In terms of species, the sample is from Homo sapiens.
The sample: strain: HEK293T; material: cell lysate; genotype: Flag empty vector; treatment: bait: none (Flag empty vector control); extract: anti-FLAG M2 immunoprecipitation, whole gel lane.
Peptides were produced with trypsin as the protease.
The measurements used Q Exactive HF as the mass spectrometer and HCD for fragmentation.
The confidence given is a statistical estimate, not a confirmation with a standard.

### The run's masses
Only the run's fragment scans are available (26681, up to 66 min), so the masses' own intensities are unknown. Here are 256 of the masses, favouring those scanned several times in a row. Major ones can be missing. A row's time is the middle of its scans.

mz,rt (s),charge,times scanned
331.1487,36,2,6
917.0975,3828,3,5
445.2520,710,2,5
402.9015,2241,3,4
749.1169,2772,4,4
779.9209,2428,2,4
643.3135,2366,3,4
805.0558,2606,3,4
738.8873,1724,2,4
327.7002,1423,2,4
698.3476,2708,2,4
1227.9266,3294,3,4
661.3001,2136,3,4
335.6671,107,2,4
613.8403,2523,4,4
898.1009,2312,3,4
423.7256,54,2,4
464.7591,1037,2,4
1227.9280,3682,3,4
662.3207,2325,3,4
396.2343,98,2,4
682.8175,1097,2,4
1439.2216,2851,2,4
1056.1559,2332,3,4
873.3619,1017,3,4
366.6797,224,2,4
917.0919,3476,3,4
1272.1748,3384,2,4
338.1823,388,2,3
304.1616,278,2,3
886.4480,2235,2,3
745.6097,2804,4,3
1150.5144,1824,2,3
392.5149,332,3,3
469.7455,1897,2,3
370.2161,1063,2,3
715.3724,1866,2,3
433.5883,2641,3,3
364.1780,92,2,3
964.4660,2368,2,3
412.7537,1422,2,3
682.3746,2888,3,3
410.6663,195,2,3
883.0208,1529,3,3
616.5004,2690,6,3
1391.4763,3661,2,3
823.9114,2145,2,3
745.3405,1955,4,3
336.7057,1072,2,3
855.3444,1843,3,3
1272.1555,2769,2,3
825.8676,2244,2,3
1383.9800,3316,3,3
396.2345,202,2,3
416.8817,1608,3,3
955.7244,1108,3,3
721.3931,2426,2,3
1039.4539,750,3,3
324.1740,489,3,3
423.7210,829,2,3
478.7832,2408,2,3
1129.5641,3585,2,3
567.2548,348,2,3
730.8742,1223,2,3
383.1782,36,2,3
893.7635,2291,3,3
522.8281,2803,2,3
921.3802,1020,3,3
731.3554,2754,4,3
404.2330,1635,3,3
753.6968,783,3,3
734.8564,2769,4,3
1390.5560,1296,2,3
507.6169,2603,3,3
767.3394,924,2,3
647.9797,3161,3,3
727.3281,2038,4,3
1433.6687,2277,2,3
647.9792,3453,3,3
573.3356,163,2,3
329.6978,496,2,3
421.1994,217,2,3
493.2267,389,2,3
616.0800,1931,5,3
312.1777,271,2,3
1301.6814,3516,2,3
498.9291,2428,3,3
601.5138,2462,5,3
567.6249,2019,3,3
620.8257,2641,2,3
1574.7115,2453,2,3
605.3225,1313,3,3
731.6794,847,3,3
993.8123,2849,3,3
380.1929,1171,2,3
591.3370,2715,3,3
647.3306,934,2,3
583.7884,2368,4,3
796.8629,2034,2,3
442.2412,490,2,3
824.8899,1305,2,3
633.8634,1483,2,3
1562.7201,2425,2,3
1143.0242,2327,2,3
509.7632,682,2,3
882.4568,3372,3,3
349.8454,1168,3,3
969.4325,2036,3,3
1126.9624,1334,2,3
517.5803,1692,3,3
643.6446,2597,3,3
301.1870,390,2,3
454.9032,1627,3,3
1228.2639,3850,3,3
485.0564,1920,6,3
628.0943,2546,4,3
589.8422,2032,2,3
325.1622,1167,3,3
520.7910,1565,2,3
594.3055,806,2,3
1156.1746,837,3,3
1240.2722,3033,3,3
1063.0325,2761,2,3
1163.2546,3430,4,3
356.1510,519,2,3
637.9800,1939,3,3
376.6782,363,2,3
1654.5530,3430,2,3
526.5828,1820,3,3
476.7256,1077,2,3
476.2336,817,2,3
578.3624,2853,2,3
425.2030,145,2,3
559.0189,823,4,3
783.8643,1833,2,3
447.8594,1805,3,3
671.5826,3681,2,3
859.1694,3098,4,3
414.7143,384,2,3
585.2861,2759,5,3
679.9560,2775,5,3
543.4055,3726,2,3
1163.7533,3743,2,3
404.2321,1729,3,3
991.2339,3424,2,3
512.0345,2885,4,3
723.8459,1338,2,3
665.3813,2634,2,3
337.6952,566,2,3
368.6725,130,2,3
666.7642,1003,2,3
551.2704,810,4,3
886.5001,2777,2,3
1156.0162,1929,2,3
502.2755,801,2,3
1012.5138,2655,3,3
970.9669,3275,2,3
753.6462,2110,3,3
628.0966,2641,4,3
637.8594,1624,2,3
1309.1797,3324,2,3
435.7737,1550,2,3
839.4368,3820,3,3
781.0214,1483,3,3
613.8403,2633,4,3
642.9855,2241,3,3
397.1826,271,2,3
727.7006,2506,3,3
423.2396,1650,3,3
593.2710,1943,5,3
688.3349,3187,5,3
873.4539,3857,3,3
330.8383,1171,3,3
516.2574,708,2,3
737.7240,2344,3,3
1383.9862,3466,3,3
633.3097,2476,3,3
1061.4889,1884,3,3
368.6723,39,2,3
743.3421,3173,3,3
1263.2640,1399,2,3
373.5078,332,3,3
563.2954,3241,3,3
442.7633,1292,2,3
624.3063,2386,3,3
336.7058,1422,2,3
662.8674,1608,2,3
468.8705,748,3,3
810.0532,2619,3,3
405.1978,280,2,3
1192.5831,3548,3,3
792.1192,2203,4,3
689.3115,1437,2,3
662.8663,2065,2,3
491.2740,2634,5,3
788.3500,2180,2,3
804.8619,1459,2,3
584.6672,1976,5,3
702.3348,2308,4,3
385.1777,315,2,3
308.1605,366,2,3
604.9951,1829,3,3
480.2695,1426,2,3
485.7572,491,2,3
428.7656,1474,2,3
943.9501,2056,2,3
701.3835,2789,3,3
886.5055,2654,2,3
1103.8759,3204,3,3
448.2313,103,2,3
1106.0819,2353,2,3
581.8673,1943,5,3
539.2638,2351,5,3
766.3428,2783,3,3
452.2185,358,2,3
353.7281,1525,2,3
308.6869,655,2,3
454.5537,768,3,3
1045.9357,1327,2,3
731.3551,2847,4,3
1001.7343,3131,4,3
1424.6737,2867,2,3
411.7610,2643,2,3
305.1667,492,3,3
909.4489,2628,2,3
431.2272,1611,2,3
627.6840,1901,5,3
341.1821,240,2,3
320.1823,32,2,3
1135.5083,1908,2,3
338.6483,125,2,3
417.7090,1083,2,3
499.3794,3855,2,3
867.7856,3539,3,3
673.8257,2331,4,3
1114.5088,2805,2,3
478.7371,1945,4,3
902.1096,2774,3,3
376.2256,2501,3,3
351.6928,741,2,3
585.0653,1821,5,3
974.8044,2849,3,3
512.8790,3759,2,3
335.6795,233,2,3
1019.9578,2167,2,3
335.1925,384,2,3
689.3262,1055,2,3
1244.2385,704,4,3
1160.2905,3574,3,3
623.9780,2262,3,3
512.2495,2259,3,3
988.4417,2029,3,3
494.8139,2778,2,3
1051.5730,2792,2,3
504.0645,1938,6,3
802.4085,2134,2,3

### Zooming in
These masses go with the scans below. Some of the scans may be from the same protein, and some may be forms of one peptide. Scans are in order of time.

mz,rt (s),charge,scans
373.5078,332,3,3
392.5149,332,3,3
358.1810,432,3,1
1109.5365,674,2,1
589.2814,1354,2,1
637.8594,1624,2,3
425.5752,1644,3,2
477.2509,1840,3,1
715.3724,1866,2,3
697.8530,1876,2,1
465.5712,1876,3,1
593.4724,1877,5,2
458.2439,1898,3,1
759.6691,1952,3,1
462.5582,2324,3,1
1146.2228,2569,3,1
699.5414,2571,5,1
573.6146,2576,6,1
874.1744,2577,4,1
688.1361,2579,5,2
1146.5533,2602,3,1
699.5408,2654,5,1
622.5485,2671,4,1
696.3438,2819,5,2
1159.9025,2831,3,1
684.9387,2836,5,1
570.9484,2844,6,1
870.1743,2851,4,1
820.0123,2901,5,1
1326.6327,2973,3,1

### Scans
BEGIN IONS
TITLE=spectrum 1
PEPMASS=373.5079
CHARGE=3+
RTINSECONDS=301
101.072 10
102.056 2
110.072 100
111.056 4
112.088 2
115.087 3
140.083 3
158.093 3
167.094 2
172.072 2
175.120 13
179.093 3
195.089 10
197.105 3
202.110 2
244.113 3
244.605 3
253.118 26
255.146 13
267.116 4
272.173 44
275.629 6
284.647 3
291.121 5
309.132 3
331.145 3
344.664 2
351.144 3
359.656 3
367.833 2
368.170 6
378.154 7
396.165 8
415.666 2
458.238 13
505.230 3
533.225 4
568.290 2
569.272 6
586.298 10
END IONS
Suggested sequence: HGNSHQGEPR (secure)
Fragment matches:
175.120: y(1)
272.173: y(2)
458.238: y(4)
586.298: y(5)
195.089: b(2)
309.132: b(3)
396.165: b(4)
533.225: b(5)
267.116: b(5)²⁺
331.145: b(6)²⁺
359.656: b(7)²⁺
158.093: y(1)-NH3
255.146: y(2)-NH3
568.290: y(5)-H2O
569.272: y(5)-NH3
284.647: y(5)-H2O²⁺
291.121: b(3)-H2O
378.154: b(4)-H2O
351.144: b(7)-NH3²⁺
415.666: b(8)-NH3²⁺
167.094: a(2)
368.170: a(4)
505.230: a(5)
367.833: precursor-NH3³⁺
172.072: internal-GN
101.072: imm(Q)
102.056: imm(E)
110.072: imm(H)
112.088: imm(R-NH3)

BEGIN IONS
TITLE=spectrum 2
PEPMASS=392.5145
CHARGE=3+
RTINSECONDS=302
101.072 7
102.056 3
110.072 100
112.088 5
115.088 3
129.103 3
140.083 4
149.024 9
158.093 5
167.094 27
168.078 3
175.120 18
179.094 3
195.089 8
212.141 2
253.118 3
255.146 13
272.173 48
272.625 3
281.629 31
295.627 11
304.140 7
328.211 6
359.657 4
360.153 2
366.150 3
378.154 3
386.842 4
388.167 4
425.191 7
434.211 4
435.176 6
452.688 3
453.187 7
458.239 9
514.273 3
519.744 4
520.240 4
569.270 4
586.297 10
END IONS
Suggested sequence: (+57.02)-HGNSHQGEPR (uncertain) / HGNSH(+57.02)QGEPR (outside chance)
The site of the modification is ambiguous.
Fragment matches, taking the likeliest candidate:
175.120: y(1)
272.173: y(2)
458.239: y(4)
586.297: y(5)
195.089: b(1)
366.150: b(3)
453.187: b(4)
295.627: b(5)²⁺
359.657: b(6)²⁺
388.167: b(7)²⁺
452.688: b(8)²⁺
158.093: y(1)-NH3
255.146: y(2)-NH3
569.270: y(5)-NH3
435.176: b(4)-H2O
167.094: a(1)
425.191: a(4)
386.842: precursor-NH3³⁺
101.072: imm(Q)
102.056: imm(E)
110.072: imm(H)
112.088: imm(R-NH3)

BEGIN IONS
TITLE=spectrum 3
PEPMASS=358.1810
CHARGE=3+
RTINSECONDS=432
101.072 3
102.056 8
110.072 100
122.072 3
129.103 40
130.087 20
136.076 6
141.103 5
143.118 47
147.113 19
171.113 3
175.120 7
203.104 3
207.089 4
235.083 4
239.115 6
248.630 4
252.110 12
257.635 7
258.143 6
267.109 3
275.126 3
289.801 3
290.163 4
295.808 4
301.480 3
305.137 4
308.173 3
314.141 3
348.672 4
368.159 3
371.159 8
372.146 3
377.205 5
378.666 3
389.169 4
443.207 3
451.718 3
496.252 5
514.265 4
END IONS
Suggested sequence: GLHNHHTEK (secure)
Fragment matches:
147.113: y(1)
377.205: y(3)
514.265: y(4)
257.635: y(4)²⁺
451.718: y(7)²⁺
301.480: y(7)³⁺
171.113: b(2)
308.173: b(3)
348.672: b(6)²⁺
129.103: y(1)-H2O
130.087: y(1)-NH3
258.143: y(2)-H2O
496.252: y(4)-H2O
248.630: y(4)-H2O²⁺
443.207: y(7)-NH3²⁺
290.163: b(3)-H2O
143.118: a(2)
239.115: internal-HT
252.110: internal-HN
275.126: internal-HH
368.159: internal-HTE
389.169: internal-HNH
102.056: imm(E)
110.072: imm(H)

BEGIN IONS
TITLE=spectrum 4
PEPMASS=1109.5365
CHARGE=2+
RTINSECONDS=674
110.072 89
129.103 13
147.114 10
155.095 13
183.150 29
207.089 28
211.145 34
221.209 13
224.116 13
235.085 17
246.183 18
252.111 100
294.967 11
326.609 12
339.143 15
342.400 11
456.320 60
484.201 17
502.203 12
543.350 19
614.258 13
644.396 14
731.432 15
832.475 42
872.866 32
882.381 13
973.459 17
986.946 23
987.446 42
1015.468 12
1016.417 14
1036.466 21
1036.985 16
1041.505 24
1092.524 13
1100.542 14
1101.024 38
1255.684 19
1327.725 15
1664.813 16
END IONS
Suggested sequence: HNSYTC(+57.02)EATH(+57.02)KTSTSPIVK (uncertain) / HNSYTC(+57.02)EATHK(+57.02)TSTSPIVK (outside chance)
The site of the modification is ambiguous.
Fragment matches, taking the likeliest candidate:
147.114: y(1)
246.183: y(2)
456.320: y(4)
543.350: y(5)
644.396: y(6)
731.432: y(7)
832.475: y(8)
1255.684: y(11)
252.111: b(2)
339.143: b(3)
502.203: b(4)
986.946: b(17)²⁺
1036.466: b(18)²⁺
129.103: y(1)-H2O
235.085: b(2)-NH3
484.201: b(4)-H2O
872.866: b(15)-H2O²⁺
224.116: a(2)
1100.542: precursor-H2O²⁺
1101.024: precursor-NH3²⁺
183.150: internal-PI-CO
211.145: internal-PI
110.072: imm(H)
987.446: b(17)²⁺ 13C

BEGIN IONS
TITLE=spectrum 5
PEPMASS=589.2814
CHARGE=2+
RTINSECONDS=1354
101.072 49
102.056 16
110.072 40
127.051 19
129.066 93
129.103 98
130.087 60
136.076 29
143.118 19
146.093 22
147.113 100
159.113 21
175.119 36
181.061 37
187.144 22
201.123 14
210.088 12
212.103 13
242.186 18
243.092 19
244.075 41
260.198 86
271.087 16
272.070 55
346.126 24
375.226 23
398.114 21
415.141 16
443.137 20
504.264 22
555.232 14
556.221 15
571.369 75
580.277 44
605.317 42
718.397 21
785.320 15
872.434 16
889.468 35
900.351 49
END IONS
Suggested sequence: QC(+57.02)GNLTEDLK (secure)
Fragment matches:
147.113: y(1)
260.198: y(2)
375.226: y(3)
504.264: y(4)
605.317: y(5)
718.397: y(6)
889.468: y(8)
129.103: y(1)-H2O
130.087: y(1)-NH3
242.186: y(2)-H2O
872.434: y(8)-NH3
271.087: b(2)-H2O
272.070: b(2)-NH3
443.137: b(4)-NH3
555.232: b(5)-H2O
556.221: b(5)-NH3
785.320: b(7)-H2O
900.351: b(8)-H2O
101.072: a(1)
580.277: precursor-H2O²⁺
346.126: internal-TED
102.056: imm(E)

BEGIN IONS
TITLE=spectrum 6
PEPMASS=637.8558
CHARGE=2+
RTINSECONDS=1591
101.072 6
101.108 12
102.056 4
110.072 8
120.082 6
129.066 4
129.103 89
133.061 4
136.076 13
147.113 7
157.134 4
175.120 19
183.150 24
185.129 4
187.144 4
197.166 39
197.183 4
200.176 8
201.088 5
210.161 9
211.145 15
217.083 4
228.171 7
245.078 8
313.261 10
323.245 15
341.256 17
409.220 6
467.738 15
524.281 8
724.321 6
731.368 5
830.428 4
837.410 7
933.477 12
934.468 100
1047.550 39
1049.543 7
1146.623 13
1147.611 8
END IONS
Suggested sequence: KVLPLE(+57.02)EAYR (outside chance) / KVLPLEE(+57.02)AYR (outside chance)
The site of the modification is ambiguous.
Fragment matches, taking the likeliest candidate:
175.120: y(1)
409.220: y(3)
724.321: y(5)
837.410: y(6)
934.468: y(7)
467.738: y(7)²⁺
1047.550: y(8)
524.281: y(8)²⁺
1146.623: y(9)
228.171: b(2)
341.256: b(3)
210.161: b(2)-H2O
211.145: b(2)-NH3
323.245: b(3)-H2O
101.108: a(1)
200.176: a(2)
313.261: a(3)
201.088: internal-EA
102.056: imm(E)
136.076: imm(Y)

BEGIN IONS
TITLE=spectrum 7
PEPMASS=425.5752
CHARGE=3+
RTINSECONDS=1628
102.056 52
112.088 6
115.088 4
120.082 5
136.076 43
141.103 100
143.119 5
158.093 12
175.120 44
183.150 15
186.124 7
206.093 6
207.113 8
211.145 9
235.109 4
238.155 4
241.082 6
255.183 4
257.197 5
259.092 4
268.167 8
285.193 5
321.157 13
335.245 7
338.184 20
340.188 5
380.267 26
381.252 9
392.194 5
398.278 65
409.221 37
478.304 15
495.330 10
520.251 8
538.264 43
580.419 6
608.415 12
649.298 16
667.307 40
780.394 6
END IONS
Suggested sequence: (+57.02)-KVLPLEEAYR (probable) / K(+57.02)VLPLEEAYR (outside chance)
The site of the modification is ambiguous.
Fragment matches, taking the likeliest candidate:
175.120: y(1)
338.184: y(2)
409.221: y(3)
538.264: y(4)
667.307: y(5)
780.394: y(6)
186.124: b(1)
285.193: b(2)
398.278: b(3)
495.330: b(4)
608.415: b(5)
158.093: y(1)-NH3
321.157: y(2)-NH3
392.194: y(3)-NH3
520.251: y(4)-H2O
649.298: y(5)-H2O
268.167: b(2)-NH3
380.267: b(3)-H2O
381.252: b(3)-NH3
478.304: b(4)-NH3
257.197: a(2)
580.419: a(5)
183.150: internal-LP-CO
207.113: internal-AY-CO
211.145: internal-LP
235.109: internal-AY
241.082: internal-EE-H2O
259.092: internal-EE
340.188: internal-PLE
102.056: imm(E)
112.088: imm(R-NH3)
136.076: imm(Y)

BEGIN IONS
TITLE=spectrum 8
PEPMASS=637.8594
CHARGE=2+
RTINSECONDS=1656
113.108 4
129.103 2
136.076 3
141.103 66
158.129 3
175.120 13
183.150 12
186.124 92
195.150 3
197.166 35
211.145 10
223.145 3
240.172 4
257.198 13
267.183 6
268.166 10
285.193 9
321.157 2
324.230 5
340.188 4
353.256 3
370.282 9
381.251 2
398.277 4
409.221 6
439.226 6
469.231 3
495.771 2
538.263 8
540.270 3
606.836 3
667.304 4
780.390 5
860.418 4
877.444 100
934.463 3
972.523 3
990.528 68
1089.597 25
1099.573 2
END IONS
The same neutral mass as scan 7, at another charge and at about the same time. Shared peaks include scan 7's b(1), b(2), b(3), y(1), y(3), y(4), y(5) and y(6).
Suggested sequence: (+57.02)-KVLPLEEAYR (uncertain) / K(+57.02)VLPLEEAYR (outside chance)
The site of the modification is ambiguous.
Fragment matches, taking the likeliest candidate:
175.120: y(1)
409.221: y(3)
538.263: y(4)
667.304: y(5)
780.390: y(6)
877.444: y(7)
439.226: y(7)²⁺
990.528: y(8)
495.771: y(8)²⁺
1089.597: y(9)
186.124: b(1)
285.193: b(2)
398.277: b(3)
321.157: y(2)-NH3
860.418: y(7)-NH3
972.523: y(8)-H2O
267.183: b(2)-H2O
268.166: b(2)-NH3
381.251: b(3)-NH3
158.129: a(1)
257.198: a(2)
370.282: a(3)
183.150: internal-LP-CO
211.145: internal-LP
324.230: internal-LPL
340.188: internal-PLE
469.231: internal-PLEE
540.270: internal-PLEEA
136.076: imm(Y)

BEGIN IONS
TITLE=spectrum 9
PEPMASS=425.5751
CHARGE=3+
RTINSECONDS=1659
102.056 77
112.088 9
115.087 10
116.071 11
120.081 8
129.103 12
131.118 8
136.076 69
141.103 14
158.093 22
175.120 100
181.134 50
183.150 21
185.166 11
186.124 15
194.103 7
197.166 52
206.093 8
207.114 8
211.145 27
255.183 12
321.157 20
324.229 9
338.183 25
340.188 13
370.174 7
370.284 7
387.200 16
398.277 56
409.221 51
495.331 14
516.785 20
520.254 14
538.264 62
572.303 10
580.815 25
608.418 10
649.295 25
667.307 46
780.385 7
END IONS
The same precursor as scan 7. Recurring here: that scan's b(4), b(5), y(1), y(2), y(3), y(4), y(5) and y(6).
Suggested sequence: (+57.02)-KVLPLEEAYR (favoured) / K(+57.02)VLPLEEAYR (outside chance)
The site of the modification is ambiguous.
Fragment matches, taking the likeliest candidate:
175.120: y(1)
338.183: y(2)
409.221: y(3)
538.264: y(4)
667.307: y(5)
780.385: y(6)
186.124: b(1)
398.277: b(3)
495.331: b(4)
608.418: b(5)
158.093: y(1)-NH3
321.157: y(2)-NH3
520.254: y(4)-H2O
649.295: y(5)-H2O
370.284: a(3)
183.150: internal-LP-CO
211.145: internal-LP
324.229: internal-LPL
340.188: internal-PLE
102.056: imm(E)
112.088: imm(R-NH3)
136.076: imm(Y)

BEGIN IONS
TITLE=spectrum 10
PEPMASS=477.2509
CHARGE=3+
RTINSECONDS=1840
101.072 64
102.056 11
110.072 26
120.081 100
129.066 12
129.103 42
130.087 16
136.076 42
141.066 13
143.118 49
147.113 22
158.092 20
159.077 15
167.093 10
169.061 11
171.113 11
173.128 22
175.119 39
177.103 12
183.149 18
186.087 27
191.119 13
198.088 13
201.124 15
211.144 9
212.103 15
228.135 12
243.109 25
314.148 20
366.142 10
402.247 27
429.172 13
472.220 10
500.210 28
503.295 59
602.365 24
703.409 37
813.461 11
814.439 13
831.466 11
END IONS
Suggested sequence: (+57.02)-AGGADAVQTVTGGLR (probable)
Fragment matches:
175.119: y(1)
402.247: y(4)
503.295: y(5)
602.365: y(6)
703.409: y(7)
831.466: y(8)
129.066: b(1)
186.087: b(2)
243.109: b(3)
314.148: b(4)
429.172: b(5)
500.210: b(6)
813.461: y(8)-H2O
814.439: y(8)-NH3
101.072: a(1)
158.092: a(2)
472.220: a(6)
141.066: internal-TG-H2O
143.118: internal-AV-CO
159.077: internal-TG
171.113: internal-AV
173.128: internal-TV-CO
201.124: internal-TV
228.135: internal-VQ

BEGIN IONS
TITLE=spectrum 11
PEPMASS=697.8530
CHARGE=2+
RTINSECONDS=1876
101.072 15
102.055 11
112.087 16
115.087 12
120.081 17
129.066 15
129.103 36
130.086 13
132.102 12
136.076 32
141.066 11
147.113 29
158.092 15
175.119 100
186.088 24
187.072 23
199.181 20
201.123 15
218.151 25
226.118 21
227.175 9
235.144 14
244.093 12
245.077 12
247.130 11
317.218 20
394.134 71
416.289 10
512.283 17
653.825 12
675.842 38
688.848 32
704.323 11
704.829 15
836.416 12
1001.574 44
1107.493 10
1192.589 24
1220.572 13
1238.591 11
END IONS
Suggested sequence: AGGADAVQTVTGGLR with a sodium ion in place of a proton (+21.982 Da); the site is not settled (outside chance)
Fragment matches:
175.119: y(1)
1001.574: y(10)
129.066: b(2)
186.088: b(3)
394.134: b(5)
1192.589: y(12)-NH3
653.825: y(14)-NH3²⁺
101.072: a(2)
158.092: a(3)
688.848: precursor-H2O²⁺
201.123: internal-TV
112.087: imm(R-NH3)

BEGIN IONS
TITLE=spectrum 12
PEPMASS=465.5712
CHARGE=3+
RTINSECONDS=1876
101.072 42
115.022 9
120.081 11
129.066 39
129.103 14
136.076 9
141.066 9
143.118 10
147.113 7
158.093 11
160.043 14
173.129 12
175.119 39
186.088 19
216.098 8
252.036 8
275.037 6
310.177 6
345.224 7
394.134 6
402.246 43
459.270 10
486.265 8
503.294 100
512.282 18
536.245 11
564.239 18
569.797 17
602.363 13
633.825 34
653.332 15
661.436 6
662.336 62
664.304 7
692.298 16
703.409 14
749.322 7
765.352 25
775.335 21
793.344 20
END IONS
Compared with scan 10, this peptide measures about 35.04 Da lighter. The peaks in common include that scan's y(1), y(4), y(5), y(6) and y(7). Shifted by that mass: scan 10's b(5) to 394.134.
Suggested sequence: AGGADAVQTVTGGLR with a sodium ion in place of a proton (+21.982 Da) (unlocalised) (probable)
Fragment matches:
175.119: y(1)
345.224: y(3)
402.246: y(4)
503.294: y(5)
602.363: y(6)
703.409: y(7)
569.797: y(11)²⁺
633.825: y(13)²⁺
662.336: y(14)²⁺
129.066: b(2)
186.088: b(3)
394.134: b(5)
564.239: b(7)
692.298: b(8)
793.344: b(9)
486.265: y(5)-NH3
653.332: y(14)-H2O²⁺
775.335: b(9)-H2O
101.072: a(2)
158.093: a(3)
536.245: a(7)
664.304: a(8)
765.352: a(9)
216.098: internal-TGG

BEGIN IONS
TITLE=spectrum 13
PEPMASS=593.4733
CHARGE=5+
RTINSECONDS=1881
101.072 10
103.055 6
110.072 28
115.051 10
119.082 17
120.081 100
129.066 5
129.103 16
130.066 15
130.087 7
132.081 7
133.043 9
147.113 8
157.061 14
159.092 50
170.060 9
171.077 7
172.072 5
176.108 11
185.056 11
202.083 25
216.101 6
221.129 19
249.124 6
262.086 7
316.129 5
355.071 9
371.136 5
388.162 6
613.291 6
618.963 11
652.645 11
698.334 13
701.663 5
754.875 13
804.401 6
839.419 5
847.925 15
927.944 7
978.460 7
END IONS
Suggested sequence: no peptide assigned

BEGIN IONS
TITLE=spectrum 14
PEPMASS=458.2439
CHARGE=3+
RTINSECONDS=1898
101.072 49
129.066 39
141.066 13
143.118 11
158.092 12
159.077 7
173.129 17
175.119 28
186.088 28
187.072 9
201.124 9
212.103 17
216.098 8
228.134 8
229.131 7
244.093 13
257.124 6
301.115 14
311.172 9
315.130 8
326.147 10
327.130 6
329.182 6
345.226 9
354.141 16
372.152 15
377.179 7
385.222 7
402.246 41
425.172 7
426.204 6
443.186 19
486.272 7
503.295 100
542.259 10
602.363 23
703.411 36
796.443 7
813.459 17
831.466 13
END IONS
Compared with scan 10, the neutral mass is about 57.02 Da lighter. The peaks in common include that scan's y(1), y(4), y(5), y(6), y(7) and y(8). Moved by the same mass: that scan's b(2) to 129.066, b(3) to 186.088, b(4) to 257.124, b(5) to 372.152, b(6) to 443.186.
Suggested sequence: AGGADAVQTVTGGLR (secure)
Fragment matches:
175.119: y(1)
345.226: y(3)
402.246: y(4)
503.295: y(5)
602.363: y(6)
703.411: y(7)
831.466: y(8)
129.066: b(2)
186.088: b(3)
257.124: b(4)
372.152: b(5)
443.186: b(6)
542.259: b(7)
385.222: y(4)-NH3
486.272: y(5)-NH3
813.459: y(8)-H2O
354.141: b(5)-H2O
101.072: a(2)
158.092: a(3)
229.131: a(4)
141.066: internal-TG-H2O
159.077: internal-TG
173.129: internal-TV-CO
187.072: internal-AD
201.124: internal-TV
216.098: internal-TGG
228.134: internal-VQ
244.093: internal-GAD
301.115: internal-GGAD
311.172: internal-VQT-H2O
315.130: internal-GADA
329.182: internal-VQT

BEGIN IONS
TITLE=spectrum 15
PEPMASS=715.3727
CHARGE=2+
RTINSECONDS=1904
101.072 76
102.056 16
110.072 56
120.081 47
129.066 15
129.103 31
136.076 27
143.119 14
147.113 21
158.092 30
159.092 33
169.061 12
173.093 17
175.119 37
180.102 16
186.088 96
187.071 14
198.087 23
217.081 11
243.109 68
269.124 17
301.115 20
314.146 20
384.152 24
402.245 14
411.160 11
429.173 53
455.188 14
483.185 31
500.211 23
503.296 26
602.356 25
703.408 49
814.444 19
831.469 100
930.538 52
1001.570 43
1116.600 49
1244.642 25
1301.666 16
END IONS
The same neutral mass as scan 10, in a different charge state. The peaks in common include that scan's b(5), b(6), y(1), y(4), y(5), y(6), y(7) and y(8).
Suggested sequence: (+57.02)-AGGADAVQTVTGGLR (favoured)
Fragment matches:
175.119: y(1)
402.245: y(4)
503.296: y(5)
602.356: y(6)
703.408: y(7)
831.469: y(8)
930.538: y(9)
1001.570: y(10)
1116.600: y(11)
129.066: b(1)
186.088: b(2)
243.109: b(3)
314.146: b(4)
429.173: b(5)
500.211: b(6)
814.444: y(8)-NH3
411.160: b(5)-H2O
101.072: a(1)
158.092: a(2)
187.071: internal-AD
301.115: internal-GGAD

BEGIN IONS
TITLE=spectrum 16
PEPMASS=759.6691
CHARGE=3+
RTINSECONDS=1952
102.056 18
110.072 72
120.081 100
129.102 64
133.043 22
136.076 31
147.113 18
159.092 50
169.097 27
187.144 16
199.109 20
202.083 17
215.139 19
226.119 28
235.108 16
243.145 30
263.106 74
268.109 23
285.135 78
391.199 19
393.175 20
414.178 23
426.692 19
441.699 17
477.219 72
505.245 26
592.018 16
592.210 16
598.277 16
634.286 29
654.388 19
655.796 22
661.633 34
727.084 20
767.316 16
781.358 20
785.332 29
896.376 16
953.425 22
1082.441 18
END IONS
Suggested sequence: FHEFHSPALEDADFENKPM(+15.99) (secure)
Fragment matches:
263.106: y(2)
391.199: y(3)
505.245: y(4)
634.286: y(5)
781.358: y(6)
896.376: y(7)
1082.441: y(9)
285.135: b(2)
414.178: b(3)
785.332: b(6)
393.175: b(6)²⁺
441.699: b(7)²⁺
953.425: b(8)
477.219: b(8)²⁺
598.277: b(10)²⁺
655.796: b(11)²⁺
199.109: y(2)-CH4SO
767.316: b(6)-H2O
169.097: internal-PA
243.145: internal-NK
102.056: imm(E)
110.072: imm(H)
120.081: imm(F)

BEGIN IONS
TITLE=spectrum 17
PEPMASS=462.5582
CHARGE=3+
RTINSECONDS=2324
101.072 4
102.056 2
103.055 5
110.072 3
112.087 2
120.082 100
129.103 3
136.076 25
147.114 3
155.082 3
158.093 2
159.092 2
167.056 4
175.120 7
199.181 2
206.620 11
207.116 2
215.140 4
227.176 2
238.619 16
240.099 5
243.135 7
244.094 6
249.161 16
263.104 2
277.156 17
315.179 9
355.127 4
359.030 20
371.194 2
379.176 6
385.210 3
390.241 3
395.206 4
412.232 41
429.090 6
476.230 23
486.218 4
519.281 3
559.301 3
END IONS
Suggested sequence: YLLEQDFPGM(+15.99)R via the M+1 peak (secure)
Fragment matches:
175.120: y(1)
379.176: y(3)
476.230: y(4)
238.619: y(4)²⁺
277.156: b(2)
390.241: b(3)
519.281: b(4)
158.093: y(1)-NH3
315.179: y(3)-CH4SO
412.232: y(4)-CH4SO
206.620: y(4)-CH4SO²⁺
559.301: y(5)-CH4SO
249.161: a(2)
155.082: internal-PG
199.181: internal-LL-CO
215.140: internal-LE-CO
227.176: internal-LL
243.135: internal-LE
244.094: internal-QD
263.104: internal-DF
371.194: internal-LEQ
486.218: internal-LEQD
101.072: imm(Q)
102.056: imm(E)
112.087: imm(R-NH3)
120.082: imm(F)
136.076: imm(Y)

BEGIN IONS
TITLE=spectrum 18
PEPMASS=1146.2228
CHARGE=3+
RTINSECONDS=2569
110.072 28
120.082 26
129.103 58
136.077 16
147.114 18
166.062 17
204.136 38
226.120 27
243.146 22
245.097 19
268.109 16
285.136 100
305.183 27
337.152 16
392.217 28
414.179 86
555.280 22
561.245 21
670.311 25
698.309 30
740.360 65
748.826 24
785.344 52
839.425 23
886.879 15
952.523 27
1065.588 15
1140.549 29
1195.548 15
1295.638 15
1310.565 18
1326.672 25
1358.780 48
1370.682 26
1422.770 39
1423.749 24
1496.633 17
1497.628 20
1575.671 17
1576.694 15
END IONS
Against scan 16, the neutral mass is about 1159.66 Da heavier. Shared peaks include scan 16's b(2), b(3) and b(6). Shifted by that mass: scan 16's y(2) to 1422.770 (y(13) here).
Suggested sequence: FHEFHSPALEDADFENKPM(+15.99)ILLVGQYSTGK (secure)
Fragment matches:
147.114: y(1)
204.136: y(2)
305.183: y(3)
392.217: y(4)
555.280: y(5)
740.360: y(7)
839.425: y(8)
952.523: y(9)
1065.588: y(10)
1422.770: y(13)
1326.672: y(24)²⁺
285.136: b(2)
414.179: b(3)
561.245: b(4)
698.309: b(5)
785.344: b(6)
1195.548: b(10)
1310.565: b(11)
1496.633: b(13)
748.826: b(13)²⁺
886.879: b(15)²⁺
129.103: y(1)-H2O
1358.780: y(13)-CH4SO
670.311: a(5)
1140.549: precursor-NH3³⁺
243.146: internal-NK
245.097: internal-PM(+15.99)
110.072: imm(H)
120.082: imm(F)
136.077: imm(Y)
1497.628: b(13) 13C

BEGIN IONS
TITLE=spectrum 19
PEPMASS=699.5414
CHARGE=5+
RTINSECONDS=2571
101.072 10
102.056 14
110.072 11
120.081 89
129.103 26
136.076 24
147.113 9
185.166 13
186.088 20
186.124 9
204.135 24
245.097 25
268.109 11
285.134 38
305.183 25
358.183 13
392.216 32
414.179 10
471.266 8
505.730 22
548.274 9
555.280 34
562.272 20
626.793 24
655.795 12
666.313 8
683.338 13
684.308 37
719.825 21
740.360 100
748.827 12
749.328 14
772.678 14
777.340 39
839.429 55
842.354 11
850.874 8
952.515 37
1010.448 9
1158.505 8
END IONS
Against scan 18, this peptide measures about 57.02 Da heavier. Shared peaks include scan 18's y(1), y(2), y(3), y(4), y(5), y(7), y(8) and y(9). Shifted by that mass, divided by the ion's charge: scan 18's b(6) to 842.354, b(13)²⁺ to 777.340.
Suggested sequence: FHEFH(+57.02)SPALEDADFENKPM(+15.99)ILLVGQYSTGK (favoured)
Fragment matches:
147.113: y(1)
204.135: y(2)
305.183: y(3)
392.216: y(4)
555.280: y(5)
683.338: y(6)
740.360: y(7)
839.429: y(8)
952.515: y(9)
285.134: b(2)
414.179: b(3)
842.354: b(6)
1010.448: b(8)
505.730: b(8)²⁺
562.272: b(9)²⁺
626.793: b(10)²⁺
684.308: b(11)²⁺
719.825: b(12)²⁺
777.340: b(13)²⁺
850.874: b(14)²⁺
1158.505: b(19)²⁺
772.678: b(19)³⁺
129.103: y(1)-H2O
186.124: y(2)-H2O
666.313: y(6)-NH3
186.088: internal-GQ
245.097: internal-PM(+15.99)
358.183: internal-PM(+15.99)I
471.266: internal-PM(+15.99)IL
101.072: imm(Q)
102.056: imm(E)
110.072: imm(H)
120.081: imm(F)
136.076: imm(Y)

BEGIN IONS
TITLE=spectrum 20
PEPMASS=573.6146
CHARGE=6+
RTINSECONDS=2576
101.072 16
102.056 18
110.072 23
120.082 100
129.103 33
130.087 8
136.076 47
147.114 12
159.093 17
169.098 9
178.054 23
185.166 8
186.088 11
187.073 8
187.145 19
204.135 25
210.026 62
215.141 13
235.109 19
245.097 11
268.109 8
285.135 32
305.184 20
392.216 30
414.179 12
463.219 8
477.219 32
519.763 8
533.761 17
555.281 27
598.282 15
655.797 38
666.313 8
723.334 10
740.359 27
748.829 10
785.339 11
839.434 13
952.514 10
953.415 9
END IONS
Same neutral mass as scan 18, in a different charge state and at about the same time. Recurring here: scan 18's y(1), y(2), y(3), y(4), y(5), y(7), y(8) and y(9).
Suggested sequence: FHEFHSPALEDADFENKPM(+15.99)ILLVGQYSTGK (secure)
Fragment matches:
147.114: y(1)
204.135: y(2)
305.184: y(3)
392.216: y(4)
555.281: y(5)
740.359: y(7)
839.434: y(8)
952.514: y(9)
285.135: b(2)
414.179: b(3)
785.339: b(6)
477.219: b(8)²⁺
533.761: b(9)²⁺
598.282: b(10)²⁺
655.797: b(11)²⁺
748.829: b(13)²⁺
129.103: y(1)-H2O
130.087: y(1)-NH3
666.313: y(6)-NH3
723.334: y(7)-NH3
169.098: internal-PA
186.088: internal-GQ
187.073: internal-DA
245.097: internal-PM(+15.99)
101.072: imm(Q)
102.056: imm(E)
110.072: imm(H)
120.082: imm(F)
136.076: imm(Y)

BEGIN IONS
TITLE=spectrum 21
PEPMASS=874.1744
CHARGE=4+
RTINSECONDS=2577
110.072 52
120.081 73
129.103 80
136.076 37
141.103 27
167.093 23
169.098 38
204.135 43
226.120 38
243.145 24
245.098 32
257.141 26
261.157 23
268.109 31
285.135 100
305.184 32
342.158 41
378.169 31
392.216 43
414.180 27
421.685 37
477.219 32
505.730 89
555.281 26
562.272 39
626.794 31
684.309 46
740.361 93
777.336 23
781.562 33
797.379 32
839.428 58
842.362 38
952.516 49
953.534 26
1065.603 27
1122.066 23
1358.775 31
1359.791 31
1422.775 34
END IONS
Against scan 18, the neutral mass is about 57.02 Da heavier. Recurring here: scan 18's y(3), y(4), y(5), y(7), y(8), y(9), y(10) and y(13). Shifted by that mass, divided by the ion's charge: scan 18's b(6) to 842.362, b(13)²⁺ to 777.336.
Suggested sequence: FHEFH(+57.02)SPALEDADFENKPM(+15.99)ILLVGQYSTGK (favoured)
Fragment matches:
204.135: y(2)
305.184: y(3)
392.216: y(4)
555.281: y(5)
740.361: y(7)
839.428: y(8)
952.516: y(9)
1065.603: y(10)
1422.775: y(13)
285.135: b(2)
414.180: b(3)
378.169: b(5)²⁺
842.362: b(6)
421.685: b(6)²⁺
505.730: b(8)²⁺
562.272: b(9)²⁺
626.794: b(10)²⁺
684.309: b(11)²⁺
777.336: b(13)²⁺
129.103: y(1)-H2O
1358.775: y(13)-CH4SO
257.141: a(2)
141.103: internal-PA-CO
169.098: internal-PA
243.145: internal-NK
245.098: internal-PM(+15.99)
342.158: internal-FH(+57.02)
110.072: imm(H)
120.081: imm(F)
136.076: imm(Y)

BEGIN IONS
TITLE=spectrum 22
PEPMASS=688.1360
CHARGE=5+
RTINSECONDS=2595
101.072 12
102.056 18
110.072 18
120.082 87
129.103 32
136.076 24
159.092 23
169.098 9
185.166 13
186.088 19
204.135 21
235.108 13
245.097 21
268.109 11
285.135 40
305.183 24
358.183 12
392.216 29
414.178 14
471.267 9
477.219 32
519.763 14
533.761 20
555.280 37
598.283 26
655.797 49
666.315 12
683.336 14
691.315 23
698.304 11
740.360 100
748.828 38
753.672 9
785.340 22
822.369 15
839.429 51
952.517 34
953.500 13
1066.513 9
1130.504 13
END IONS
The same neutral mass as scan 20, in a different charge state and at about the same time. Shared peaks include that scan's b(13)²⁺, y(2), y(3), y(4), y(5), y(7), y(8) and y(9).
Suggested sequence: FHEFHSPALEDADFENKPM(+15.99)ILLVGQYSTGK (secure)
Fragment matches:
204.135: y(2)
305.183: y(3)
392.216: y(4)
555.280: y(5)
683.336: y(6)
740.360: y(7)
839.429: y(8)
952.517: y(9)
285.135: b(2)
414.178: b(3)
698.304: b(5)
785.340: b(6)
477.219: b(8)²⁺
1066.513: b(9)
533.761: b(9)²⁺
598.283: b(10)²⁺
655.797: b(11)²⁺
691.315: b(12)²⁺
748.828: b(13)²⁺
822.369: b(14)²⁺
753.672: b(19)³⁺
129.103: y(1)-H2O
666.315: y(6)-NH3
169.098: internal-PA
186.088: internal-GQ
245.097: internal-PM(+15.99)
358.183: internal-PM(+15.99)I
471.267: internal-PM(+15.99)IL
101.072: imm(Q)
102.056: imm(E)
110.072: imm(H)
120.082: imm(F)
136.076: imm(Y)

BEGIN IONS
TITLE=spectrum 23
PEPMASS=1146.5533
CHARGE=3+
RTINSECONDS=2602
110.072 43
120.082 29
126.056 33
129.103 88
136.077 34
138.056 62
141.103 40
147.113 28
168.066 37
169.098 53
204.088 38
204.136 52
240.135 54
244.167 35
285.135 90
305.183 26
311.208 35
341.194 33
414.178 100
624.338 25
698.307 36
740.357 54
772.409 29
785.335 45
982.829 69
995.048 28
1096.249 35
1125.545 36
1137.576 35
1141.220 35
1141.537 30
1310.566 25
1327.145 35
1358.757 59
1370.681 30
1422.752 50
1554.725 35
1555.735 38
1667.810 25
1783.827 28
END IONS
Against scan 18, the neutral mass is about 0.99 Da heavier. Shared peaks include that scan's b(5), b(6), b(11), y(1), y(2), y(3), y(7) and y(13). Shifted by that mass, divided by the ion's charge: scan 18's y(24)²⁺ to 1327.145.
Suggested sequence: FHEFHSPALEDADFEN(+0.98)KPM(+15.99)ILLVGQYSTGK (favoured)
Fragment matches:
147.113: y(1)
204.136: y(2)
305.183: y(3)
740.357: y(7)
1422.752: y(13)
1327.145: y(24)²⁺
1370.681: y(25)²⁺
285.135: b(2)
414.178: b(3)
698.307: b(5)
785.335: b(6)
1310.566: b(11)
129.103: y(1)-H2O
141.103: internal-PA-CO
169.098: internal-PA
110.072: imm(H)
120.082: imm(F)
136.077: imm(Y)

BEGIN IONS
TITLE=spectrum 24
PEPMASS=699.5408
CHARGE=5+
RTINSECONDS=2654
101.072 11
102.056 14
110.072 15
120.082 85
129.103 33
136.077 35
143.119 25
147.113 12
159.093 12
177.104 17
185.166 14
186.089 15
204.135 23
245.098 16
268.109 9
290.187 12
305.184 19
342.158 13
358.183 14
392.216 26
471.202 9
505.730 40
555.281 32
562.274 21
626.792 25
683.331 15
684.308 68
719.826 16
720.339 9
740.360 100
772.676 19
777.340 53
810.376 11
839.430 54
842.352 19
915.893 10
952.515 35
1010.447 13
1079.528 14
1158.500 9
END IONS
Suggested sequence: FH(+57.02)EFHSPALEDADFENKPM(+15.99)ILLVGQYSTGK (uncertain) / (+57.02)-FHEFHSPALEDADFENKPM(+15.99)ILLVGQYSTGK (outside chance)
The site of the modification is ambiguous.
Fragment matches, taking the likeliest candidate:
147.113: y(1)
204.135: y(2)
305.184: y(3)
392.216: y(4)
555.281: y(5)
683.331: y(6)
740.360: y(7)
839.430: y(8)
952.515: y(9)
342.158: b(2)
471.202: b(3)
1010.447: b(8)
505.730: b(8)²⁺
562.274: b(9)²⁺
626.792: b(10)²⁺
684.308: b(11)²⁺
719.826: b(12)²⁺
777.340: b(13)²⁺
1158.500: b(19)²⁺
772.676: b(19)³⁺
810.376: b(20)³⁺
129.103: y(1)-H2O
186.089: internal-GQ
245.098: internal-PM(+15.99)
358.183: internal-PM(+15.99)I
101.072: imm(Q)
102.056: imm(E)
110.072: imm(H)
120.082: imm(F)
136.077: imm(Y)

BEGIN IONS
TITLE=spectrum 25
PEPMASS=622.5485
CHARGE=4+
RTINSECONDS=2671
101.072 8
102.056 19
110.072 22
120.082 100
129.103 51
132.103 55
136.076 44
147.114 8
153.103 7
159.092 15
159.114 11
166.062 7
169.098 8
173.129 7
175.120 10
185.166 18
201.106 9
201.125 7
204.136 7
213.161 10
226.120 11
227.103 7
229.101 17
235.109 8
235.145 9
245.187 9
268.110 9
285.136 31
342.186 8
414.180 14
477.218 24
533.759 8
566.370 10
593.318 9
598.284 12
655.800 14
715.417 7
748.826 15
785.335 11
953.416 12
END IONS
Compared with scan 16, the neutral mass is about 210.18 Da heavier. Shared peaks include that scan's b(2), b(3), b(6), b(8), b(8)²⁺, b(10)²⁺ and b(11)²⁺. Moved by the same mass: scan 16's y(4) to 715.417 (y(6) here).
Suggested sequence: FHEFHSPALEDADFENKPMIL (secure)
Fragment matches:
132.103: y(1)
245.187: y(2)
715.417: y(6)
285.136: b(2)
414.180: b(3)
785.335: b(6)
953.416: b(8)
477.218: b(8)²⁺
533.759: b(9)²⁺
598.284: b(10)²⁺
655.800: b(11)²⁺
748.826: b(13)²⁺
169.098: internal-PA
201.106: internal-PM-CO
229.101: internal-PM
342.186: internal-PMI
102.056: imm(E)
110.072: imm(H)
120.082: imm(F)

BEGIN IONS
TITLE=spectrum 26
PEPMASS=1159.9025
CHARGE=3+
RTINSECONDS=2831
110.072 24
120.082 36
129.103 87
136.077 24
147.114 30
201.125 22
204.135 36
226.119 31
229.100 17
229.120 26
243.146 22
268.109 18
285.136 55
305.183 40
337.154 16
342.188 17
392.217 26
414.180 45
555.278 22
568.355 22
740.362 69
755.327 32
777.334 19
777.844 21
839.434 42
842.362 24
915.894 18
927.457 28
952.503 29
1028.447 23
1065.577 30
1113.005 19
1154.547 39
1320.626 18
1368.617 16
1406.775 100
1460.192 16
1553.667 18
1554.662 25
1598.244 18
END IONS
Compared with scan 18, the neutral mass is about 41.04 Da heavier. The peaks in common include scan 18's y(1), y(2), y(3), y(4), y(5), y(7), y(8) and y(9).
Suggested sequence: FHEFH(+57.02)SPALEDADFENKPMILLVGQYSTGK (favoured)
Fragment matches:
147.114: y(1)
204.135: y(2)
305.183: y(3)
392.217: y(4)
555.278: y(5)
740.362: y(7)
839.434: y(8)
952.503: y(9)
1406.775: y(13)
285.136: b(2)
414.180: b(3)
755.327: b(5)
842.362: b(6)
1553.667: b(13)
777.334: b(13)²⁺
129.103: y(1)-H2O
229.100: internal-PM
243.146: internal-NK
342.188: internal-PMI
568.355: internal-PMILL
110.072: imm(H)
120.082: imm(F)
136.077: imm(Y)
1554.662: b(13) 13C

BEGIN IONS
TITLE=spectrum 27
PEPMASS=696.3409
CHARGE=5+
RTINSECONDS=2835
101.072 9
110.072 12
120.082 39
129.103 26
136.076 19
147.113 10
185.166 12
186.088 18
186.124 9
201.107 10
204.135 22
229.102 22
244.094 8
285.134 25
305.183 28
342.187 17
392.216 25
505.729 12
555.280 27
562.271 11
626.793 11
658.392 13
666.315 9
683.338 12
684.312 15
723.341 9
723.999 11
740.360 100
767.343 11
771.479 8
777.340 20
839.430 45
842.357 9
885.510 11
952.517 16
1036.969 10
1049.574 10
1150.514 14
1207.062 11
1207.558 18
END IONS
Suggested sequence: FHEFH(+57.02)SPALEDADFENKPMILLVGQYSTGK (uncertain) / FHE(+57.02)FHSPALEDADFENKPMILLVGQYSTGK (outside chance)
The site of the modification is ambiguous.
Fragment matches, taking the likeliest candidate:
147.113: y(1)
204.135: y(2)
305.183: y(3)
392.216: y(4)
555.280: y(5)
683.338: y(6)
740.360: y(7)
839.430: y(8)
952.517: y(9)
285.134: b(2)
842.357: b(6)
505.729: b(8)²⁺
562.271: b(9)²⁺
626.793: b(10)²⁺
684.312: b(11)²⁺
777.340: b(13)²⁺
1150.514: b(19)²⁺
767.343: b(19)³⁺
1207.062: b(20)²⁺
129.103: y(1)-H2O
186.124: y(2)-H2O
666.315: y(6)-NH3
723.341: y(7)-NH3
186.088: internal-GQ
201.107: internal-PM-CO
229.102: internal-PM
244.094: internal-EN
342.187: internal-PMI
101.072: imm(Q)
110.072: imm(H)
120.082: imm(F)
136.076: imm(Y)
1207.558: b(20)²⁺ 13C

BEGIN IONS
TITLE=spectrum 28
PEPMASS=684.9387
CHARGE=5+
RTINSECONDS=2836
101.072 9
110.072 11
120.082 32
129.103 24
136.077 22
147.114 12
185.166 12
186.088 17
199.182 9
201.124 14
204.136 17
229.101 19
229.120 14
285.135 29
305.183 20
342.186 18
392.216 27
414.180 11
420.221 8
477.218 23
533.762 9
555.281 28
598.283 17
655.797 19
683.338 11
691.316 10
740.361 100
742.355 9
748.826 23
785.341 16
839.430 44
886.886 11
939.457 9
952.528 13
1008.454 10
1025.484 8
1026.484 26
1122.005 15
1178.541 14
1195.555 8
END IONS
Against scan 22, this peptide measures about 15.99 Da lighter. The peaks in common include scan 22's b(13)²⁺, y(2), y(3), y(4), y(5), y(6), y(7) and y(8).
Suggested sequence: FHEFHSPALEDADFENKPMILLVGQYSTGK (secure)
Fragment matches:
147.114: y(1)
204.136: y(2)
305.183: y(3)
392.216: y(4)
555.281: y(5)
683.338: y(6)
740.361: y(7)
839.430: y(8)
420.221: y(8)²⁺
285.135: b(2)
414.180: b(3)
785.341: b(6)
477.218: b(8)²⁺
533.762: b(9)²⁺
1195.555: b(10)
598.283: b(10)²⁺
655.797: b(11)²⁺
691.316: b(12)²⁺
748.826: b(13)²⁺
886.886: b(15)²⁺
1122.005: b(19)²⁺
1178.541: b(20)²⁺
129.103: y(1)-H2O
186.088: internal-GQ
229.101: internal-PM
342.186: internal-PMI
101.072: imm(Q)
110.072: imm(H)
120.082: imm(F)
136.077: imm(Y)

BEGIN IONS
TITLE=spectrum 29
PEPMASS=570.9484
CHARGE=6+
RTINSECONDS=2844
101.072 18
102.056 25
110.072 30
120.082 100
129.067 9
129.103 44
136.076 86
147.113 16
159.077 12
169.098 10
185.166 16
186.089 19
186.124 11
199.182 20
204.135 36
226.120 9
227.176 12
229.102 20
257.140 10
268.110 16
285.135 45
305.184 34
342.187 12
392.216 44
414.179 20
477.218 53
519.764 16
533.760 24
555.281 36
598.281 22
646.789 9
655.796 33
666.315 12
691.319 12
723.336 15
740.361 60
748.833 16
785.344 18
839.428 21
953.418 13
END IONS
Same neutral mass as scan 28, at another charge and at about the same time. Recurring here: that scan's b(13)²⁺, y(1), y(2), y(3), y(4), y(5), y(7) and y(8).
Suggested sequence: FHEFHSPALEDADFENKPMILLVGQYSTGK (secure)
Fragment matches:
147.113: y(1)
204.135: y(2)
305.184: y(3)
392.216: y(4)
555.281: y(5)
740.361: y(7)
839.428: y(8)
285.135: b(2)
414.179: b(3)
785.344: b(6)
953.418: b(8)
477.218: b(8)²⁺
533.760: b(9)²⁺
598.281: b(10)²⁺
655.796: b(11)²⁺
691.319: b(12)²⁺
748.833: b(13)²⁺
129.103: y(1)-H2O
186.124: y(2)-H2O
666.315: y(6)-NH3
723.336: y(7)-NH3
646.789: b(11)-H2O²⁺
257.140: a(2)
159.077: internal-TG
169.098: internal-PA
186.089: internal-GQ
199.182: internal-IL-CO
227.176: internal-IL
229.102: internal-PM
342.187: internal-PMI
101.072: imm(Q)
102.056: imm(E)
110.072: imm(H)
120.082: imm(F)
136.076: imm(Y)

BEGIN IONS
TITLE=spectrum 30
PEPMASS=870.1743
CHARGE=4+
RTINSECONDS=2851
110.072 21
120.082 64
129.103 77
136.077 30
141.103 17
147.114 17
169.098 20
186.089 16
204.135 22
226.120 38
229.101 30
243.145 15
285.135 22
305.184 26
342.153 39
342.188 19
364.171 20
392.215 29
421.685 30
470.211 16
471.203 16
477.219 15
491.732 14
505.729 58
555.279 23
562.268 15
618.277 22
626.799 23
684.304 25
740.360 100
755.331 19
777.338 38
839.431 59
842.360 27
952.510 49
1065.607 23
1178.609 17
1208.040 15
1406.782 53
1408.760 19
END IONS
Relative to scan 28, the neutral mass is about 57.01 Da heavier. Shared peaks include scan 28's y(1), y(2), y(3), y(4), y(5), y(7) and y(8). Shifted by that mass, divided by the ion's charge: that scan's b(2) to 342.153, b(3) to 471.203, b(6) to 842.360, b(8)²⁺ to 505.729, b(9)²⁺ to 562.268.
Suggested sequence: (+57.02)-FHEFHSPALEDADFENKPMILLVGQYSTGK (uncertain) / FH(+57.02)EFHSPALEDADFENKPMILLVGQYSTGK (outside chance)
The site of the modification is ambiguous.
Fragment matches, taking the likeliest candidate:
147.114: y(1)
204.135: y(2)
305.184: y(3)
392.215: y(4)
555.279: y(5)
740.360: y(7)
839.431: y(8)
952.510: y(9)
1065.607: y(10)
1406.782: y(13)
342.153: b(2)
471.203: b(3)
618.277: b(4)
755.331: b(5)
842.360: b(6)
421.685: b(6)²⁺
470.211: b(7)²⁺
505.729: b(8)²⁺
562.268: b(9)²⁺
626.799: b(10)²⁺
684.304: b(11)²⁺
777.338: b(13)²⁺
129.103: y(1)-H2O
141.103: internal-PA-CO
169.098: internal-PA
186.089: internal-GQ
229.101: internal-PM
243.145: internal-NK
285.135: internal-FH
342.188: internal-PMI
110.072: imm(H)
120.082: imm(F)
136.077: imm(Y)

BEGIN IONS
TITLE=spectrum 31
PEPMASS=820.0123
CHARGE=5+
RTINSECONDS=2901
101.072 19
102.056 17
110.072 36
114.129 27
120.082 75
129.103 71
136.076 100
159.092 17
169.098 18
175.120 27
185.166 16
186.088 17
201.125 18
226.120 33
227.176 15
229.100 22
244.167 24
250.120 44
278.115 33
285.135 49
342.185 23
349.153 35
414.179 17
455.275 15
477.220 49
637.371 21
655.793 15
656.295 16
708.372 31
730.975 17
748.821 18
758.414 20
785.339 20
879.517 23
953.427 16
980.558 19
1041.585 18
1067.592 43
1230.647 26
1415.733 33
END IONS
Suggested sequence: FHEFHSPALEDADFENKPMILLVGQYSTGK(+57.02)TTFIR (uncertain)
Fragment matches:
175.120: y(1)
637.371: y(5)
879.517: y(7)
980.558: y(8)
1067.592: y(9)
1230.647: y(10)
1415.733: y(12)
708.372: y(12)²⁺
1041.585: y(18)²⁺
285.135: b(2)
414.179: b(3)
785.339: b(6)
953.427: b(8)
477.220: b(8)²⁺
655.793: b(11)²⁺
748.821: b(13)²⁺
169.098: internal-PA
186.088: internal-GQ
227.176: internal-IL
229.100: internal-PM
342.185: internal-PMI
349.153: internal-GQY
101.072: imm(Q)
102.056: imm(E)
110.072: imm(H)
120.082: imm(F)
136.076: imm(Y)
656.295: b(11)²⁺ 13C

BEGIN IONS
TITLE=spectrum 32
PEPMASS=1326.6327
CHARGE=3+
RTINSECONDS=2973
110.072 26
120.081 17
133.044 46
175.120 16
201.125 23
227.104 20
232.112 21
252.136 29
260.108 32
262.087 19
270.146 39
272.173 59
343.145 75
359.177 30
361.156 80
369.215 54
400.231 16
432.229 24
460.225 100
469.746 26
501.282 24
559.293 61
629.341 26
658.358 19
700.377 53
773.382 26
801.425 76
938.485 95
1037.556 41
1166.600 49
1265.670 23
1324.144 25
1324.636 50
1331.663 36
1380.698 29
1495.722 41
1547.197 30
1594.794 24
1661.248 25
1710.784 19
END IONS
Suggested sequence: VTC(+57.02)VVVDISKDDPEVQFSW(+31.99)FVDDVEVHTAQTQPR (favoured)
Fragment matches:
175.120: y(1)
272.173: y(2)
400.231: y(3)
501.282: y(4)
629.341: y(5)
700.377: y(6)
801.425: y(7)
938.485: y(8)
469.746: y(8)²⁺
1037.556: y(9)
1166.600: y(10)
1265.670: y(11)
1380.698: y(12)
1495.722: y(13)
1594.794: y(14)
1324.144: y(22)²⁺
201.125: b(2)
361.156: b(3)
460.225: b(4)
559.293: b(5)
658.358: b(6)
1331.663: b(12)
343.145: b(3)-H2O
432.229: a(4)
227.104: internal-PE
232.112: internal-C(+57.02)V-CO
260.108: internal-C(+57.02)V
262.087: internal-TC(+57.02)
359.177: internal-C(+57.02)VV
110.072: imm(H)
120.081: imm(F)
133.044: imm(C(cam))
1324.636: y(22)²⁺ 13C

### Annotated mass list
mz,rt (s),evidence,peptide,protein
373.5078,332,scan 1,HGNSHQGEPR,"KRT10 (or a close relative), a contaminant"
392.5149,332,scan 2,(+57.02)-HGNSHQGEPR (only a guess),"KRT10 (or a close relative), a contaminant, if the peptide is right"
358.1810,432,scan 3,GLHNHHTEK,-
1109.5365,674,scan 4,HNSYTC(+57.02)EATH(+57.02)KTSTSPIVK (only a guess),-
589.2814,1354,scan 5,QC(+57.02)GNLTEDLK,KIF11
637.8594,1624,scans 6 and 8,(+57.02)-KVLPLEEAYR (site uncertain),EHD4
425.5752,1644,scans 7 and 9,(+57.02)-KVLPLEEAYR (site uncertain),EHD4
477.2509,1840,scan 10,(+57.02)-AGGADAVQTVTGGLR,EHD4
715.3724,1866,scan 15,(+57.02)-AGGADAVQTVTGGLR (uncertain),"EHD4, if the peptide is right"
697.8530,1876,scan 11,AGGADAVQTVTGGLR with a sodium ion in place of a proton (+21.982 Da) (unlocalised) (only a guess),"EHD4, if the peptide is right"
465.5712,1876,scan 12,AGGADAVQTVTGGLR with a sodium ion in place of a proton (+21.982 Da) (unlocalised),EHD4
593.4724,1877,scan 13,unlabelled,-
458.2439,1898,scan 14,AGGADAVQTVTGGLR,EHD4
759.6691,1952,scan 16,FHEFHSPALEDADFENKPM(+15.99),EHD4
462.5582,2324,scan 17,YLLEQDFPGM(+15.99)R via the M+1 peak,EHD4 (or a close relative)
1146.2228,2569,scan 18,FHEFHSPALEDADFENKPM(+15.99)ILLVGQYSTGK,EHD4
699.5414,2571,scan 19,FHEFH(+57.02)SPALEDADFENKPM(+15.99)ILLVGQYSTGK (uncertain),"EHD4, if the peptide is right"
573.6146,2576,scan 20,FHEFHSPALEDADFENKPM(+15.99)ILLVGQYSTGK,EHD4
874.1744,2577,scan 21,FHEFH(+57.02)SPALEDADFENKPM(+15.99)ILLVGQYSTGK (uncertain),"EHD4, if the peptide is right"
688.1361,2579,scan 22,FHEFHSPALEDADFENKPM(+15.99)ILLVGQYSTGK,EHD4
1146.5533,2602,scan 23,FHEFHSPALEDADFEN(+0.98)KPM(+15.99)ILLVGQYSTGK (uncertain),"EHD4, if the peptide is right"
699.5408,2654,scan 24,FH(+57.02)EFHSPALEDADFENKPM(+15.99)ILLVGQYSTGK (only a guess),"EHD4, if the peptide is right"
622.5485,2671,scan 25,FHEFHSPALEDADFENKPMIL,EHD4
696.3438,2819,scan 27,FHEFH(+57.02)SPALEDADFENKPMILLVGQYSTGK (only a guess),"EHD4, if the peptide is right"
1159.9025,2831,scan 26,FHEFH(+57.02)SPALEDADFENKPMILLVGQYSTGK (uncertain),"EHD4, if the peptide is right"
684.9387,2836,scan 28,FHEFHSPALEDADFENKPMILLVGQYSTGK,EHD4
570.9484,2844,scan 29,FHEFHSPALEDADFENKPMILLVGQYSTGK,EHD4
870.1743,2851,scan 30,(+57.02)-FHEFHSPALEDADFENKPMILLVGQYSTGK (uncertain),"EHD4, if the peptide is right"
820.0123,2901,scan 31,FHEFHSPALEDADFENKPMILLVGQYSTGK(+57.02)TTFIR (only a guess),"EHD4, if the peptide is right"
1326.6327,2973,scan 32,VTC(+57.02)VVVDISKDDPEVQFSW(+31.99)FVDDVEVHTAQTQPR (uncertain),-

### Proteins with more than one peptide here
- Scans 7, 8, 9, 10, 12, 14, 16, 17, 18, 20, 22, 25, 28 and 29: 6 peptides of EH domain-containing protein 4 (EHD4, Q9H223). These scans cover residues 15-29, 35-74 and 80-90 of its 541 residues. 1 of the peptides could also come from a close relative. Scans 6, 11, 15, 19, 21, 23, 24, 26, 27, 30 and 31 may belong here too.